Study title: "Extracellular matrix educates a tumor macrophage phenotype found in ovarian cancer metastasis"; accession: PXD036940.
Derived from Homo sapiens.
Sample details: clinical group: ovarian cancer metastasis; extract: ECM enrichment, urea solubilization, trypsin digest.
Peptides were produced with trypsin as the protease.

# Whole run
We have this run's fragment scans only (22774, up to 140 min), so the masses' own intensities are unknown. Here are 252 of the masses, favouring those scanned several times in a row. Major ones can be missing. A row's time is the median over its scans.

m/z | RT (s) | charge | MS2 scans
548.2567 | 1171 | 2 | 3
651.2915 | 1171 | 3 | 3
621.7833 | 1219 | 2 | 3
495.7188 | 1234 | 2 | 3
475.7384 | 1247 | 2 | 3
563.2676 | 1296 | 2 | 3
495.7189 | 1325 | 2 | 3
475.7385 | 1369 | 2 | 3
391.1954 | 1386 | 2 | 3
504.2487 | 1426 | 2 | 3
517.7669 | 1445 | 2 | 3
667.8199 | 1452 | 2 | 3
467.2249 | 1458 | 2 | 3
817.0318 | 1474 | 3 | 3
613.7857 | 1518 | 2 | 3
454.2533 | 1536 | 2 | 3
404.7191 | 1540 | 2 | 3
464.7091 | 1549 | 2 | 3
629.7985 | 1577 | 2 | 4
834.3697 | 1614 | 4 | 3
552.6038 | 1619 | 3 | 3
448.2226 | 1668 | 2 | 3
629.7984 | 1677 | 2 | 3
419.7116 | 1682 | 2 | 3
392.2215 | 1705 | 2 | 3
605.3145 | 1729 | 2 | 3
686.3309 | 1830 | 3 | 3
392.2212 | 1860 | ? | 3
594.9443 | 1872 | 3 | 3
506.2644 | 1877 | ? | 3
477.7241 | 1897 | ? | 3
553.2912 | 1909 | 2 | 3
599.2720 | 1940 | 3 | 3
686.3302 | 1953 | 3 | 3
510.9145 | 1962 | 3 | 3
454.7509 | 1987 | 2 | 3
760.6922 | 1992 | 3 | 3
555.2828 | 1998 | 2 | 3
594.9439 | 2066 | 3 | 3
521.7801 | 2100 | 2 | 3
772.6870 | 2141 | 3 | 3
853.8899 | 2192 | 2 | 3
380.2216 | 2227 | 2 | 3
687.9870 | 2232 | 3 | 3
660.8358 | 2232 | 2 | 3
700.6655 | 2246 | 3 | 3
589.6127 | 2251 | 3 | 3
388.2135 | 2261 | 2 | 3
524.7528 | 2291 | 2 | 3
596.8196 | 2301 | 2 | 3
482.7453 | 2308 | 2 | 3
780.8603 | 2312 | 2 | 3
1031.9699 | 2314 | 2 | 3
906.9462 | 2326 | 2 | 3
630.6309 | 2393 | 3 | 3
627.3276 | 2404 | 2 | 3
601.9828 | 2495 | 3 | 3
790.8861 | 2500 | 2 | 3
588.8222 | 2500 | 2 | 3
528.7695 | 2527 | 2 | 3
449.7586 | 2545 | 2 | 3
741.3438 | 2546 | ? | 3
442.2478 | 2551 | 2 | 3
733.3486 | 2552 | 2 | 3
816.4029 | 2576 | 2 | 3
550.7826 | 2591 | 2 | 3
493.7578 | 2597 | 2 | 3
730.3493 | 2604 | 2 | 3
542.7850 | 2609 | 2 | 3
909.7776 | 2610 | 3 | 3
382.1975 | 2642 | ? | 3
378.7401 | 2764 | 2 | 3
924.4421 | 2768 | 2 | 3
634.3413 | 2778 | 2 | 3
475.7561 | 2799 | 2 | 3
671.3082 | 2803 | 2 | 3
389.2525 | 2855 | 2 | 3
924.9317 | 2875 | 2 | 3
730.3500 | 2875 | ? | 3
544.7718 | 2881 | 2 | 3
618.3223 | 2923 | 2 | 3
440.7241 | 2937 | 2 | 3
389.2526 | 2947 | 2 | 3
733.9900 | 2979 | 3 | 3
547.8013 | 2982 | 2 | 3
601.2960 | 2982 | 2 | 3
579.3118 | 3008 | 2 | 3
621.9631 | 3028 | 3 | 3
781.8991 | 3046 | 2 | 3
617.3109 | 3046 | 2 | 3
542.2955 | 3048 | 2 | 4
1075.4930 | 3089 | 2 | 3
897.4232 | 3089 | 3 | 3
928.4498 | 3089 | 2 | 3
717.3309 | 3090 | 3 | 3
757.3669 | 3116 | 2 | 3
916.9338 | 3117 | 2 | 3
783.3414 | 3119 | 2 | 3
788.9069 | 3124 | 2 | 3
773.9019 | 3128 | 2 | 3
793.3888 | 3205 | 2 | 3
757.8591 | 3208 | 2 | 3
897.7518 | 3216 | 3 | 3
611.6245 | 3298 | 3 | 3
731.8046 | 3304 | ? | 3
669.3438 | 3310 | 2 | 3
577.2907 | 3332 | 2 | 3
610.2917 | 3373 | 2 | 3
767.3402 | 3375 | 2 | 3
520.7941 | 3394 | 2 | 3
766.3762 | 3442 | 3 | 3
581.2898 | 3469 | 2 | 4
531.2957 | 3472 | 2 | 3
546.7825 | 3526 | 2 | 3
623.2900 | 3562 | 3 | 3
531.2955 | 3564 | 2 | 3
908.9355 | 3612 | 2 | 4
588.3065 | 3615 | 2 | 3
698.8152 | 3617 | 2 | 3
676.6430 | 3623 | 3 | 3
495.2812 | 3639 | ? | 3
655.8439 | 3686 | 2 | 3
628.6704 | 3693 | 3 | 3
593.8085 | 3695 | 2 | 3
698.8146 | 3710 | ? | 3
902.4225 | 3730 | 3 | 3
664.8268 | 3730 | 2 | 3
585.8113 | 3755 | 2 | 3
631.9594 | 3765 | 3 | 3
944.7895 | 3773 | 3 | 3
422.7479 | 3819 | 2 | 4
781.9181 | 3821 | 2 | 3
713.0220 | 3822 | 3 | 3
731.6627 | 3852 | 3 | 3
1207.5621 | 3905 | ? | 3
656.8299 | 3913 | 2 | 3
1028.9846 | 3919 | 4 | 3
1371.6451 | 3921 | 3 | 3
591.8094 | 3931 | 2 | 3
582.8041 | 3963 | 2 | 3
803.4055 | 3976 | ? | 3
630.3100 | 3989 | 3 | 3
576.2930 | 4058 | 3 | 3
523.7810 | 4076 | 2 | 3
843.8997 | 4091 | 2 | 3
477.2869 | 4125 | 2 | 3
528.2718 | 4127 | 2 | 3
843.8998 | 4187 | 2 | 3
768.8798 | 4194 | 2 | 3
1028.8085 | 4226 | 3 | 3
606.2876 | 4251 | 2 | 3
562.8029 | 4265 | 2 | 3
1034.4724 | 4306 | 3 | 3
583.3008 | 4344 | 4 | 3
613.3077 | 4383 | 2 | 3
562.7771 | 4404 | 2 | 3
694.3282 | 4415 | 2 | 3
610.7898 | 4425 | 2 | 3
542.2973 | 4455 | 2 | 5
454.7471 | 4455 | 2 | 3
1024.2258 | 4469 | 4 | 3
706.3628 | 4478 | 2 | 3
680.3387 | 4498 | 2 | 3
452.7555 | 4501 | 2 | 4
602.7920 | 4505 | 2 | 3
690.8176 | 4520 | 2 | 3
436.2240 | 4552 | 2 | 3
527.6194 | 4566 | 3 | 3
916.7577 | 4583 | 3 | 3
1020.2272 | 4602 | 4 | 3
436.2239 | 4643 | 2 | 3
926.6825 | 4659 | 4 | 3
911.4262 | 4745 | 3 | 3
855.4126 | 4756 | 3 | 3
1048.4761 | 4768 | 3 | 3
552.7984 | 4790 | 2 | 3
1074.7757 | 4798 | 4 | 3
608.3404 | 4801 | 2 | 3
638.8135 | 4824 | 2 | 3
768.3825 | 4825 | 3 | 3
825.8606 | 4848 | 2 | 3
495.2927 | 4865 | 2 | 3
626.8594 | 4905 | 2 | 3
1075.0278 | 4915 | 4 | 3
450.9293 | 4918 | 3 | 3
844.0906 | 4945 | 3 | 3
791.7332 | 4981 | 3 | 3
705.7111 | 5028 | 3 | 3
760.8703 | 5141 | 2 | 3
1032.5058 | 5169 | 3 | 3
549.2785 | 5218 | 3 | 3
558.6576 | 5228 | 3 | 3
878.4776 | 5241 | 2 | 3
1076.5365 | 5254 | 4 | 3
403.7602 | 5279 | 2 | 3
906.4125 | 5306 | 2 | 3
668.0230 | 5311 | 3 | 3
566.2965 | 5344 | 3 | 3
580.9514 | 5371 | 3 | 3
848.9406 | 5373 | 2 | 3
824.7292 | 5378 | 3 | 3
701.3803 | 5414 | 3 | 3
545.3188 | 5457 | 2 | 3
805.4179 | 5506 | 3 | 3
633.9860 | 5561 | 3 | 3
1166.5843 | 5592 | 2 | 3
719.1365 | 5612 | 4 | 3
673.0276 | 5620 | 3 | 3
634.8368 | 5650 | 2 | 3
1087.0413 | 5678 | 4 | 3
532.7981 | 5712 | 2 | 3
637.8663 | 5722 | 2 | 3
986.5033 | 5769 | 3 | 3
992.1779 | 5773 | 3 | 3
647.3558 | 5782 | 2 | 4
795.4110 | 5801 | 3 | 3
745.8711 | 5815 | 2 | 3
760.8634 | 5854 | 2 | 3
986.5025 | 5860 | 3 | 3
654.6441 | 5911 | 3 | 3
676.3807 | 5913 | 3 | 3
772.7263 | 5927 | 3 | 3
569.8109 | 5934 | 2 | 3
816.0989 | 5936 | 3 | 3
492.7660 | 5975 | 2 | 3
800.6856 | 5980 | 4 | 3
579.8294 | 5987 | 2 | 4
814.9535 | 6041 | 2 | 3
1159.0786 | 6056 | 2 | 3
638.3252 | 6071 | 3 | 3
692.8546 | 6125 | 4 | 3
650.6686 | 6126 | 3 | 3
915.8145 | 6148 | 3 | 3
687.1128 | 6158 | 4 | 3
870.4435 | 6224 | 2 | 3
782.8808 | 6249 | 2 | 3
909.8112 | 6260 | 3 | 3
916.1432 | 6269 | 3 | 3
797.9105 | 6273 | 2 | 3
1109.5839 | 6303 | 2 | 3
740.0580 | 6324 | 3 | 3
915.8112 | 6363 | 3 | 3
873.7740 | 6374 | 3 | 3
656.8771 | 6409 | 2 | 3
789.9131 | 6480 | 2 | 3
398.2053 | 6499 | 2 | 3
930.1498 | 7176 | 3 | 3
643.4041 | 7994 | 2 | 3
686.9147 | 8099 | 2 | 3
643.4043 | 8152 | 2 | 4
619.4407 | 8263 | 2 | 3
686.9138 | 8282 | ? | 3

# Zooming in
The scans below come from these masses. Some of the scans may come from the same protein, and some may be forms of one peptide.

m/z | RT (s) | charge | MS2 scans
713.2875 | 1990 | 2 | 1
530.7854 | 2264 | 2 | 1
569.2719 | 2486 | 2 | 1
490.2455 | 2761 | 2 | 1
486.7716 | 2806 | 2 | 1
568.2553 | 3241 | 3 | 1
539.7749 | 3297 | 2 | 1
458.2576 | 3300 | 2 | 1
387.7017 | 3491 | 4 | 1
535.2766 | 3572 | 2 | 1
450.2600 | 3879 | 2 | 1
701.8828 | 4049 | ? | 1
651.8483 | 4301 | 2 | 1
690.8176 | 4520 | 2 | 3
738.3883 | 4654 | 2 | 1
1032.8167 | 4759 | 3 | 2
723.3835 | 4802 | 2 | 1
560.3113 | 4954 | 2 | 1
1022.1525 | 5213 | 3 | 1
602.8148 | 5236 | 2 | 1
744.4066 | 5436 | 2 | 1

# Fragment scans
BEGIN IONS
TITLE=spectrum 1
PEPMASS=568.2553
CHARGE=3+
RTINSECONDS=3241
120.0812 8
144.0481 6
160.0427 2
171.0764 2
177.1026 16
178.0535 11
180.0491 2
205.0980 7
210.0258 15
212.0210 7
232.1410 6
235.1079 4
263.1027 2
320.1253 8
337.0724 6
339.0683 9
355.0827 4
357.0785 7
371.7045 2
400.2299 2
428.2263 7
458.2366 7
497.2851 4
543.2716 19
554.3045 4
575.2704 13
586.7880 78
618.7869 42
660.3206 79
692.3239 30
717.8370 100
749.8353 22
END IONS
Best match: GFN[Deamidated]FSTESM[Oxidation]ARPEGR (probable)
From: Glutathione hydrolase 5 proenzyme (GGT5, P36269)
Labelled peaks: [(120.08, "immonium F"), (177.10, "a2"), (205.10, "b2"), (232.14, "y2"), (320.13, "b3"), (458.24, "y4"), (543.27, "y10-64^2+"), (575.27, "y10^2+"), (586.79, "y11-64^2+"), (618.79, "y11^2+"), (660.32, "y12-64^2+"), (692.32, "y12^2+"), (717.84, "y13-64^2+"), (749.84, "y13^2+")]

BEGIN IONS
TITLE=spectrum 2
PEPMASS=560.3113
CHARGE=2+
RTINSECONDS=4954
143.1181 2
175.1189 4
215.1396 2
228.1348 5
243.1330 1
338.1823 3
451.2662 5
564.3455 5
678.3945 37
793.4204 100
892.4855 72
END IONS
Best match: GGIVDNILYR (confident)
From: Cytochrome c oxidase subunit 7A1, mitochondrial (COX7A1, P24310)
Labelled peaks: [(175.12, "y1"), (228.13, "b3"), (338.18, "y2"), (451.27, "y3"), (564.35, "y4"), (678.39, "y5"), (793.42, "y6"), (892.49, "y7")]

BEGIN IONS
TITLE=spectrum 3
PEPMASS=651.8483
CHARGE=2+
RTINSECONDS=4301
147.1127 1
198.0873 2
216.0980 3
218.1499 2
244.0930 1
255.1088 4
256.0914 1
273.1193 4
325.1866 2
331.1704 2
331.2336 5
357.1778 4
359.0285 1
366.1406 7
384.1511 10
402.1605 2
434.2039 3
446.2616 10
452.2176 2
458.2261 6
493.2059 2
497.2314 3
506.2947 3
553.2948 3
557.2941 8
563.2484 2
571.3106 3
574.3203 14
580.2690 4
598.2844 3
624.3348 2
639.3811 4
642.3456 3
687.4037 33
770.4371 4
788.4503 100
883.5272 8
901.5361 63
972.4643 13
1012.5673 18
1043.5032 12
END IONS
Best match: EGSQLTLQDLAK (confident)
From: Glutathione hydrolase 5 proenzyme (GGT5, P36269)
Labelled peaks: [(147.11, "y1"), (198.09, "internal SQ-18"), (216.10, "internal SQ"), (218.15, "y2"), (244.09, "internal QD"), (255.11, "internal GSQ-18"), (256.09, "b3-18"), (273.12, "internal GSQ"), (331.23, "y3"), (357.18, "internal LQD"), (384.15, "b4-18"), (402.16, "b4"), (446.26, "y4"), (458.23, "internal TLQD"), (497.23, "b5-18"), (506.29, "y9-18^2+"), (557.29, "y5-17"), (574.32, "y5"), (598.28, "b6-18"), (687.40, "y6"), (770.44, "y7-18"), (788.45, "y7"), (883.53, "y8-18"), (901.54, "y8"), (972.46, "b9"), (1012.57, "y9-17")]

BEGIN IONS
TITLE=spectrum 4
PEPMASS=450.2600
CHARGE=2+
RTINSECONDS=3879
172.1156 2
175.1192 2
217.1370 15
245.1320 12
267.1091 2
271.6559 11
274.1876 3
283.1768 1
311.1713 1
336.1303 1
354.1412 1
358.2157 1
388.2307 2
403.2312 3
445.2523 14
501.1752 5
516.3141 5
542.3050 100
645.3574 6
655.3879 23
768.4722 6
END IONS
Best match: MLLPGGVGR (confident)
From: Olfactomedin-like protein 1 (OLFML1, Q6UWY5)
Labelled peaks: [(175.12, "y1"), (217.14, "a2"), (245.13, "b2"), (271.66, "y6^2+"), (311.17, "internal PGGV"), (358.22, "b3"), (388.23, "y4"), (445.25, "y5"), (542.31, "y6"), (655.39, "y7"), (768.47, "y8")]
Another precursor seems to contribute: HESM[Oxidation]ISELEVR/3 at m/z 449.22, with b2 267.11, y2 274.19, b3 354.14, y3 403.23, b4 501.18, y4 516.31, y5 645.36

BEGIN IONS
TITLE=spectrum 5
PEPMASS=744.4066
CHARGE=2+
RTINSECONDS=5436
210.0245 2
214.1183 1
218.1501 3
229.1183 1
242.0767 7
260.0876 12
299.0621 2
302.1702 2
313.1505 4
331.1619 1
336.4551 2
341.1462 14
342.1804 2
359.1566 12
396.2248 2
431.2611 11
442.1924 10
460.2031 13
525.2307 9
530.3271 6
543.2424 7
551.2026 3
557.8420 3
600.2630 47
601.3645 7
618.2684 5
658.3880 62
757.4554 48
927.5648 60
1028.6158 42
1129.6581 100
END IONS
Best match: [Carbamyl]-DTVTTGLVGAVNVAK (probable)
From: Perilipin-4 (PLIN4, Q96Q06)
Labelled peaks: [(214.12, "internal VN"), (218.15, "y2"), (242.08, "b2-18"), (260.09, "b2"), (302.17, "internal TVT"), (331.16, "a3"), (341.15, "b3-18"), (359.16, "b3"), (431.26, "y4"), (442.19, "b4-18"), (460.20, "b4"), (530.33, "y5"), (543.24, "b5-18"), (600.26, "b6-18"), (601.36, "y6"), (618.27, "b6"), (658.39, "y7"), (757.46, "y8"), (927.56, "y10"), (1028.62, "y11"), (1129.66, "y12")]

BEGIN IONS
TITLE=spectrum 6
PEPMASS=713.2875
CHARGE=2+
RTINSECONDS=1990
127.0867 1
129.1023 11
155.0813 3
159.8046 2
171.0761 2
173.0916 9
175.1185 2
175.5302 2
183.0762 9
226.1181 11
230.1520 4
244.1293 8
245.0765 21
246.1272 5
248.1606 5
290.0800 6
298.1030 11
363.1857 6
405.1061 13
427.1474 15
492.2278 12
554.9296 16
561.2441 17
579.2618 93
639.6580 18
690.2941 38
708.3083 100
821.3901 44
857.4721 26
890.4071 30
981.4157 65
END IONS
Best match: EADEC[Carbamidomethyl]IESEDKT (confident)
From: Olfactomedin-like protein 1 (OLFML1, Q6UWY5)
Labelled peaks: [(173.09, "a2"), (183.08, "b2-18"), (230.15, "y2-18"), (244.13, "internal DK"), (245.08, "internal DE"), (248.16, "y2"), (290.08, "internal EC[Carbamidomethyl]"), (298.10, "b3-18"), (363.19, "y3"), (405.11, "internal DEC[Carbamidomethyl]"), (427.15, "b4-18"), (492.23, "y4"), (561.24, "y5-18"), (579.26, "y5"), (690.29, "y6-18"), (708.31, "y6"), (821.39, "y7"), (981.42, "y8")]

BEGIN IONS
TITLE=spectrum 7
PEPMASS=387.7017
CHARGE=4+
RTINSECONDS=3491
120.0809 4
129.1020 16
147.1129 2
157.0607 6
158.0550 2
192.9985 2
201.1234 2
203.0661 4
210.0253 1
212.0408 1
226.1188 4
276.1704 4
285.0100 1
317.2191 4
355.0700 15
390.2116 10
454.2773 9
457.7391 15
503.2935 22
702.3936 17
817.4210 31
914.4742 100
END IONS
Best match: SDGVFKPDTFHGLK (confident)
From: Prolargin (PRELP, P51888)
Labelled peaks: [(120.08, "immonium F"), (129.10, "y1-18"), (147.11, "y1"), (203.07, "b2"), (276.17, "internal FK"), (317.22, "y3"), (454.28, "y4"), (457.74, "y8^2+"), (702.39, "y6"), (817.42, "y7"), (914.47, "y8")]

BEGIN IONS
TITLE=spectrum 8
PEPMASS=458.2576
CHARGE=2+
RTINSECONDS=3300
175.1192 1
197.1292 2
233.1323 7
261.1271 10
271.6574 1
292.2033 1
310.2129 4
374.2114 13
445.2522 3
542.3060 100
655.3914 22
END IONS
Relative to scan 4, the neutral mass is about 16.00 Da heavier. Shared peaks include that scan's y1, y5, y6, y6^2+ and y7. Moved by the same mass: that scan's b2 to 261.13, b3 to 374.21.
Best match: M[Oxidation]LLPGGVGR (confident)
From: Olfactomedin-like protein 1 (OLFML1, Q6UWY5)
Labelled peaks: [(175.12, "y1"), (197.13, "b2-64"), (233.13, "a2"), (261.13, "b2"), (271.66, "y6^2+"), (310.21, "b3-64"), (374.21, "b3"), (445.25, "y5"), (542.31, "y6"), (655.39, "y7")]

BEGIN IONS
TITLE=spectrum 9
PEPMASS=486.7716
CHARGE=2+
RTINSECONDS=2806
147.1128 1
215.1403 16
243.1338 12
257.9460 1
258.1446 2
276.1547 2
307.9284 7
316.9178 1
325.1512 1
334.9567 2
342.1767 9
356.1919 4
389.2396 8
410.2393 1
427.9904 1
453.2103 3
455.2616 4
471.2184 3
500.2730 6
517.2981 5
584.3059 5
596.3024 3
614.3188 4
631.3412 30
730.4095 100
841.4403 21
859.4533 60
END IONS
Best match: LEVNQLEK (confident)
From: Lumican (LUM, P51884)
Labelled peaks: [(147.11, "y1"), (215.14, "a2"), (243.13, "b2"), (258.14, "y2-18"), (276.15, "y2"), (342.18, "internal VNQ"), (356.19, "internal NQL"), (389.24, "y3"), (455.26, "internal VNQL"), (471.22, "internal EVNQ"), (500.27, "y4-17"), (517.30, "y4"), (584.31, "b5"), (614.32, "y5-17"), (631.34, "y5"), (730.41, "y6"), (841.44, "y7-18"), (859.45, "y7")]

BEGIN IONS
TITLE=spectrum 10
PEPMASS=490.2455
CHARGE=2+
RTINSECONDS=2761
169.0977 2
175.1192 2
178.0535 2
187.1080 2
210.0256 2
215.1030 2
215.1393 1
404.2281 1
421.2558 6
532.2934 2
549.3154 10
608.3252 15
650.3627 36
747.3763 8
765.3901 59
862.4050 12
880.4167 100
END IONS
Best match: VDDTQFVR (confident)
From: HLA class I histocompatibility antigen, B alpha chain (HLA-B, P01889) (or a close relative)
Labelled peaks: [(175.12, "y1"), (187.11, "a2"), (215.10, "b2"), (404.23, "y3-17"), (421.26, "y3"), (532.29, "y4-17"), (549.32, "y4"), (650.36, "y5"), (747.38, "y6-18"), (765.39, "y6"), (862.41, "y7-18"), (880.42, "y7")]

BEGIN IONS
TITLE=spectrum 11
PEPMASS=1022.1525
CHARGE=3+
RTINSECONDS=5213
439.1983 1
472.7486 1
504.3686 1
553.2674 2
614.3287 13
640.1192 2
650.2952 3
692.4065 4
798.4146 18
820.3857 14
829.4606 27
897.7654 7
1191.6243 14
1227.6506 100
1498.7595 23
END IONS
Best match: GFPGPP[Oxidation]GPDGLP[Oxidation]GSM[Oxidation]GPP[Oxidation]GTPSVDHGFLVTR (unlikely); or GFPGPP[Oxidation]GP[Oxidation]DGLP[Oxidation]GSMGPP[Oxidation]GTPSVDHGFLVTR (unlikely); or GFP[Oxidation]GPPGPDGLP[Oxidation]GSM[Oxidation]GPP[Oxidation]GTPSVDHGFLVTR (unlikely); or GFP[Oxidation]GPPGP[Oxidation]DGLP[Oxidation]GSMGPP[Oxidation]GTPSVDHGFLVTR (unlikely)
Too few site-determining ions to place the modification firmly.
From: Collagen alpha-1(IV) chain (COL4A1, P02462), if the peptide is right
Labelled peaks (first sequence): [(472.75, "y8^2+"), (614.33, "y11^2+"), (692.41, "y6"), (798.41, "y15^2+"), (829.46, "y7"), (1227.65, "y11"), (1498.76, "y14")]

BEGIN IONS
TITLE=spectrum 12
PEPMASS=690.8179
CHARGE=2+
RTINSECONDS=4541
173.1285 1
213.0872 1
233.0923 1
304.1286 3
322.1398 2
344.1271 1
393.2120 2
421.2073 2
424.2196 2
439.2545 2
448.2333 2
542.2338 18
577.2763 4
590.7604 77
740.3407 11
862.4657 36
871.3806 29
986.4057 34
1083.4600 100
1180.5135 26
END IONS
Best match: SLPPDMYEC[Carbamidomethyl]LR (confident)
From: Lumican (LUM, P51884)
Labelled peaks: [(173.13, "a2"), (213.09, "internal PD"), (344.13, "internal PDM"), (448.23, "y3"), (542.23, "y8^2+"), (577.28, "y4"), (590.76, "y9^2+"), (740.34, "y5"), (871.38, "y6"), (986.41, "y7"), (1083.46, "y8"), (1180.51, "y9")]

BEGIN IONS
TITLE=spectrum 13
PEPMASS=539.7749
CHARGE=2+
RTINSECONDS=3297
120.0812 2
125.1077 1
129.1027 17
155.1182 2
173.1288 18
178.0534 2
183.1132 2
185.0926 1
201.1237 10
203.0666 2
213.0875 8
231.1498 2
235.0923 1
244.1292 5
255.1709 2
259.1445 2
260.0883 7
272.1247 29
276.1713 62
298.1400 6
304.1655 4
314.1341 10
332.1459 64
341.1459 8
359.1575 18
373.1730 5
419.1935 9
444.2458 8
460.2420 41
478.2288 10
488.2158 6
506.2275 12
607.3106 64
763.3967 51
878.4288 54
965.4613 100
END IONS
Best match: LSDGVFKPDT (confident)
From: Prolargin (PRELP, P51888)
Labelled peaks: [(120.08, "immonium F"), (173.13, "a2"), (183.11, "b2-18"), (185.09, "internal PD-28"), (201.12, "b2"), (203.07, "internal SD"), (213.09, "internal PD"), (235.09, "y2"), (260.09, "internal SDG"), (272.12, "internal DGV"), (276.17, "internal FK"), (298.14, "b3-18"), (304.17, "internal GVF"), (314.13, "y3-18"), (332.15, "y3"), (359.16, "internal SDGV"), (373.17, "b4"), (419.19, "internal DGVF"), (460.24, "y4"), (607.31, "y5"), (763.40, "y7"), (878.43, "y8"), (965.46, "y9")]

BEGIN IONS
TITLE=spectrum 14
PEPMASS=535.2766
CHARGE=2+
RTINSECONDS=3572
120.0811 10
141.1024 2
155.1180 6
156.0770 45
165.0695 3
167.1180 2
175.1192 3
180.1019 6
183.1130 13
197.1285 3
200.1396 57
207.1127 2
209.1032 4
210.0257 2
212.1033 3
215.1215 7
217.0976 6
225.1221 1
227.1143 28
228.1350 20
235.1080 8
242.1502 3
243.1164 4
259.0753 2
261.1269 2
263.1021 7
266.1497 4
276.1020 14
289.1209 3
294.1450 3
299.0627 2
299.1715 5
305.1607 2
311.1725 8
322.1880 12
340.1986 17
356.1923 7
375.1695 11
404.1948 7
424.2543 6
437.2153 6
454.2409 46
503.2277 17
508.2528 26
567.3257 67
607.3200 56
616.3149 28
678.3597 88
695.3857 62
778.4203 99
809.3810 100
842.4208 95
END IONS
Best match: NLM[Oxidation]QLNLAH (confident)
From: Prolargin (PRELP, P51888)
Labelled peaks: [(156.08, "y1"), (200.14, "a2"), (209.10, "y2-18"), (227.11, "y2"), (228.14, "b2"), (242.15, "internal QL"), (261.13, "internal LM[Oxidation]"), (276.10, "internal M[Oxidation]Q"), (299.17, "internal NLA"), (311.17, "b3-64"), (322.19, "y3-18"), (340.20, "y3"), (356.19, "internal QLN"), (375.17, "b3"), (437.22, "y4-17"), (454.24, "y4"), (503.23, "b4"), (567.33, "y5"), (616.31, "b5"), (678.36, "y6-17"), (695.39, "y6"), (778.42, "y7-64"), (842.42, "y7")]

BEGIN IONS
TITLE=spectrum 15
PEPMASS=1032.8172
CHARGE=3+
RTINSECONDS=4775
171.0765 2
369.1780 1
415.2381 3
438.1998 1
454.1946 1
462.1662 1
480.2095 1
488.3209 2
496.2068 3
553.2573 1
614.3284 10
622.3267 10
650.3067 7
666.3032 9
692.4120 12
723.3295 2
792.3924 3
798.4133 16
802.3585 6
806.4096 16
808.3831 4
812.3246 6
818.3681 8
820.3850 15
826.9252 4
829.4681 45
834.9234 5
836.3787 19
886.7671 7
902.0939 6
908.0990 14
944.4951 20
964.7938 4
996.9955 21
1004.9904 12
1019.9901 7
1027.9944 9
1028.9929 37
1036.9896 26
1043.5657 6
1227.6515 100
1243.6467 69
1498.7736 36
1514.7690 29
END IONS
Best match: GFP[Oxidation]GP[Oxidation]P[Oxidation]GPDGLP[Oxidation]GSM[Oxidation]GPP[Oxidation]GTPSVDHGFLVTR (unlikely); or GFP[Oxidation]GP[Oxidation]P[Oxidation]GPDGLP[Oxidation]GSMGP[Oxidation]P[Oxidation]GTPSVDHGFLVTR (unlikely)
Too few site-determining ions to place the modification firmly.
From: Collagen alpha-1(IV) chain (COL4A1, P02462), if the peptide is right
Labelled peaks (first sequence): [(171.08, "internal P[Oxidation]G"), (369.18, "internal PP[Oxidation]GT"), (415.24, "y7^2+"), (454.19, "internal P[Oxidation]GP[Oxidation]P[Oxidation]G"), (462.17, "internal P[Oxidation]GSM[Oxidation]G"), (488.32, "y4"), (496.21, "internal P[Oxidation]P[Oxidation]GPD"), (614.33, "y11^2+"), (692.41, "y6"), (798.41, "y15^2+"), (826.93, "y16^2+"), (829.47, "y7"), (944.50, "y8"), (964.79, "y29^3+"), (997.00, "y20-64^2+"), (1019.99, "y20-18^2+"), (1028.99, "y20^2+"), (1043.57, "y9"), (1227.65, "y11"), (1498.77, "y14")]

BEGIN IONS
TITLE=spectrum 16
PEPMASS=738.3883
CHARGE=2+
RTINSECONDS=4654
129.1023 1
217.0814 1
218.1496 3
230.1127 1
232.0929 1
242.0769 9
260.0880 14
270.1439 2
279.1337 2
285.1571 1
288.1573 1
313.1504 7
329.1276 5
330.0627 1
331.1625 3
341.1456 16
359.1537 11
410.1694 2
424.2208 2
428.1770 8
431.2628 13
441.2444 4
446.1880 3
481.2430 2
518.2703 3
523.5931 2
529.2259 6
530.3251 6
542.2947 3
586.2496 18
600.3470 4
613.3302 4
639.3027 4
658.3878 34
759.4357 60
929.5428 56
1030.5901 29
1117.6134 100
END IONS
Best match: [Carbamyl]-DTVSTGLTGAVNVAK (likely)
From: Perilipin-4 (PLIN4, Q96Q06), if the peptide is right
Labelled peaks: [(129.10, "y1-18"), (218.15, "y2"), (230.11, "internal TGA"), (232.09, "a2"), (242.08, "b2-18"), (260.09, "b2"), (270.14, "internal TVS-18"), (285.16, "internal AVN"), (288.16, "internal TVS"), (331.16, "a3"), (341.15, "b3-18"), (359.15, "b3"), (428.18, "b4-18"), (431.26, "y4"), (446.19, "b4"), (529.23, "b5-18"), (530.33, "y5"), (586.25, "b6-18"), (658.39, "y7"), (759.44, "y8"), (929.54, "y10"), (1030.59, "y11"), (1117.61, "y12")]

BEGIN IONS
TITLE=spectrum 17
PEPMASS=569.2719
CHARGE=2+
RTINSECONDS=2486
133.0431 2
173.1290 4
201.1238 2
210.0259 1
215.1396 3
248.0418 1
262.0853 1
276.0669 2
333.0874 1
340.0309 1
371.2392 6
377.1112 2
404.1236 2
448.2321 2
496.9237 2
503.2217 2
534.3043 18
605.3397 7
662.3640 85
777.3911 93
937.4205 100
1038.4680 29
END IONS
Best match: VTC[Carbamidomethyl]DGAYRPV (confident)
From: Agrin (AGRN, O00468)
Labelled peaks: [(133.04, "immonium C(cam)"), (173.13, "a2"), (201.12, "b2"), (215.14, "y2"), (262.09, "internal TC[Carbamidomethyl]"), (276.07, "internal C[Carbamidomethyl]D"), (333.09, "internal C[Carbamidomethyl]DG"), (371.24, "y3"), (377.11, "internal TC[Carbamidomethyl]D"), (404.12, "internal C[Carbamidomethyl]DGA"), (448.23, "internal GAYR"), (534.30, "y4"), (605.34, "y5"), (662.36, "y6"), (777.39, "y7"), (937.42, "y8"), (1038.47, "y9")]

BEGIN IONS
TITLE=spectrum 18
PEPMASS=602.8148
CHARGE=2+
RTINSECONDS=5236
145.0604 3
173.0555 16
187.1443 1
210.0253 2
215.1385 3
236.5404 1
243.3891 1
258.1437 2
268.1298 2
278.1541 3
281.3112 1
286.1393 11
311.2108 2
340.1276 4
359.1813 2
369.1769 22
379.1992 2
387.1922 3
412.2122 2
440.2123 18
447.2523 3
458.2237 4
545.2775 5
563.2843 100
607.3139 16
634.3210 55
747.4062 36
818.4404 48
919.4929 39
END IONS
Best match: [Carbamyl]-EITALAPSTMK (probable)
From: Actin, cytoplasmic 2 (ACTG1, P63261) (or a close relative)
Labelled peaks: [(145.06, "a1"), (173.06, "b1"), (187.14, "internal IT-28"), (215.14, "internal IT"), (258.14, "a2"), (268.13, "b2-18"), (278.15, "y2"), (286.14, "b2"), (369.18, "b3-18"), (379.20, "y3"), (440.21, "b4-18"), (458.22, "b4"), (545.28, "y5-18"), (563.28, "y5"), (634.32, "y6"), (747.41, "y7"), (818.44, "y8"), (919.49, "y9")]

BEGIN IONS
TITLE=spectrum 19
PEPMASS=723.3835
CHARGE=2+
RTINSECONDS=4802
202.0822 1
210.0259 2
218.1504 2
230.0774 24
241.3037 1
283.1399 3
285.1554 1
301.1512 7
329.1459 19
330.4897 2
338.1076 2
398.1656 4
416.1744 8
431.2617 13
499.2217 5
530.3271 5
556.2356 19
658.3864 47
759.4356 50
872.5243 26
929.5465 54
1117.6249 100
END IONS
Best match: [Carbamyl]-DAVSTGLTGAVNVAK (probable)
From: Perilipin-4 (PLIN4, Q96Q06)
Labelled peaks: [(202.08, "a2"), (218.15, "y2"), (230.08, "b2"), (285.16, "internal AVN"), (301.15, "a3"), (329.15, "b3"), (398.17, "b4-18"), (416.17, "b4"), (431.26, "y4"), (499.22, "b5-18"), (530.33, "y5"), (556.24, "b6-18"), (658.39, "y7"), (759.44, "y8"), (872.52, "y9"), (929.55, "y10"), (1117.62, "y12")]

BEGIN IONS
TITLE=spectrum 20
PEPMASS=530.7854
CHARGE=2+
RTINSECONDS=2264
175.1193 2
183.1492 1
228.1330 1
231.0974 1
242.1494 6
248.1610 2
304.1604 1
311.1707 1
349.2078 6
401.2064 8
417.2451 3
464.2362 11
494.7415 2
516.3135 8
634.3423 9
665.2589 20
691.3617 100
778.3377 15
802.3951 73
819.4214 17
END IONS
Best match: GAIQGGLDTTK (confident)
From: Perilipin-4 (PLIN4, Q96Q06)
Labelled peaks: [(228.13, "internal GGL"), (242.15, "b3"), (248.16, "y2"), (349.21, "y3"), (401.21, "y8-18^2+"), (464.24, "y4"), (634.34, "y6"), (691.36, "y7"), (802.40, "y8-17"), (819.42, "y8")]

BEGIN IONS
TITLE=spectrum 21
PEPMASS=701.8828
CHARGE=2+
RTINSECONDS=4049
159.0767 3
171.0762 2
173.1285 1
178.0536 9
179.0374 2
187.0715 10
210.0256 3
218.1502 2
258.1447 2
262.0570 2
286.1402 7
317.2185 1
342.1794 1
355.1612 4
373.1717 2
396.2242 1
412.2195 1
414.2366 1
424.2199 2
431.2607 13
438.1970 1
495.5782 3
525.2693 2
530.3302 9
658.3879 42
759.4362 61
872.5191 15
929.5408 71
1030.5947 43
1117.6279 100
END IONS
Relative to scan 19, this peptide measures about 43.00 Da lighter. Recurring here: that scan's y2, y4, y5, y7, y8, y9, y10 and y12. Shifted by that mass: that scan's b2 to 187.07, b3 to 286.14, b4 to 373.17.
Best match: DAVSTGLTGAVNVAK (confident)
From: Perilipin-4 (PLIN4, Q96Q06)
Labelled peaks: [(159.08, "a2"), (187.07, "b2"), (218.15, "y2"), (258.14, "a3"), (286.14, "b3"), (317.22, "y3"), (342.18, "internal GAVN"), (355.16, "b4-18"), (373.17, "b4"), (414.24, "y4-17"), (431.26, "y4"), (530.33, "y5"), (658.39, "y7"), (759.44, "y8"), (872.52, "y9"), (929.54, "y10"), (1030.59, "y11"), (1117.63, "y12")]

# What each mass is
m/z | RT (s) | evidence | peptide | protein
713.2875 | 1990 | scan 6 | EADEC[Carbamidomethyl]IESEDKT | OLFML1
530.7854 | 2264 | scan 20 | GAIQGGLDTTK | PLIN4
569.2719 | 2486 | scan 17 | VTC[Carbamidomethyl]DGAYRPV | AGRN
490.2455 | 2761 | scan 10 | VDDTQFVR | HLA-B (or a close relative)
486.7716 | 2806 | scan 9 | LEVNQLEK | LUM
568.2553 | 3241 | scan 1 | GFN[Deamidated]FSTESM[Oxidation]ARPEGR | GGT5
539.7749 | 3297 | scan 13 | LSDGVFKPDT | PRELP
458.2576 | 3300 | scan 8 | M[Oxidation]LLPGGVGR | OLFML1
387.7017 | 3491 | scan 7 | SDGVFKPDTFHGLK | PRELP
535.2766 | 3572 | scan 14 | NLM[Oxidation]QLNLAH | PRELP
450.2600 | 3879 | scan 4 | MLLPGGVGR | OLFML1
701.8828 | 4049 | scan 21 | DAVSTGLTGAVNVAK | PLIN4
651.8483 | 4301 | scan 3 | EGSQLTLQDLAK | GGT5
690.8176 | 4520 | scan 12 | SLPPDMYEC[Carbamidomethyl]LR | LUM
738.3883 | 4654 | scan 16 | [Carbamyl]-DTVSTGLTGAVNVAK (uncertain) | PLIN4, if the peptide is right
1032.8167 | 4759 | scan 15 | GFP[Oxidation]GP[Oxidation]P[Oxidation]GPDGLP[Oxidation]GSM[Oxidation]GPP[Oxidation]GTPSVDHGFLVTR (only a guess) | COL4A1, if the peptide is right
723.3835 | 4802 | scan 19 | [Carbamyl]-DAVSTGLTGAVNVAK | PLIN4
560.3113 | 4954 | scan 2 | GGIVDNILYR | COX7A1
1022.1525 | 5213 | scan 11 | GFPGPP[Oxidation]GPDGLP[Oxidation]GSM[Oxidation]GPP[Oxidation]GTPSVDHGFLVTR (only a guess) | COL4A1, if the peptide is right
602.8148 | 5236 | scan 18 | [Carbamyl]-EITALAPSTMK | ACTG1 (or a close relative)
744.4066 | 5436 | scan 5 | [Carbamyl]-DTVTTGLVGAVNVAK | PLIN4

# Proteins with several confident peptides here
- Scans 1 and 3: 2 peptides of Glutathione hydrolase 5 proenzyme (GGT5, P36269). These scans cover residues 251-262 and 301-315 of its 586 residues.
- Scans 4, 6 and 8: 2 peptides of Olfactomedin-like protein 1 (OLFML1, Q6UWY5). These scans cover residues 107-118 and 250-258 of its 402 residues.
- Scans 5, 19, 20 and 21: 3 peptides of Perilipin-4 (PLIN4, Q96Q06). These scans cover residues 500-514, 599-613 and 746-756 of its 1371 residues. Scan 16 may belong here too.
- Scans 7, 13 and 14: 3 peptides of Prolargin (PRELP, P51888). These scans cover residues 207-230 of its 382 residues.
- Scans 9 and 12: 2 peptides of Lumican (LUM, P51884). These scans cover residues 281-288 and 320-330 of its 338 residues.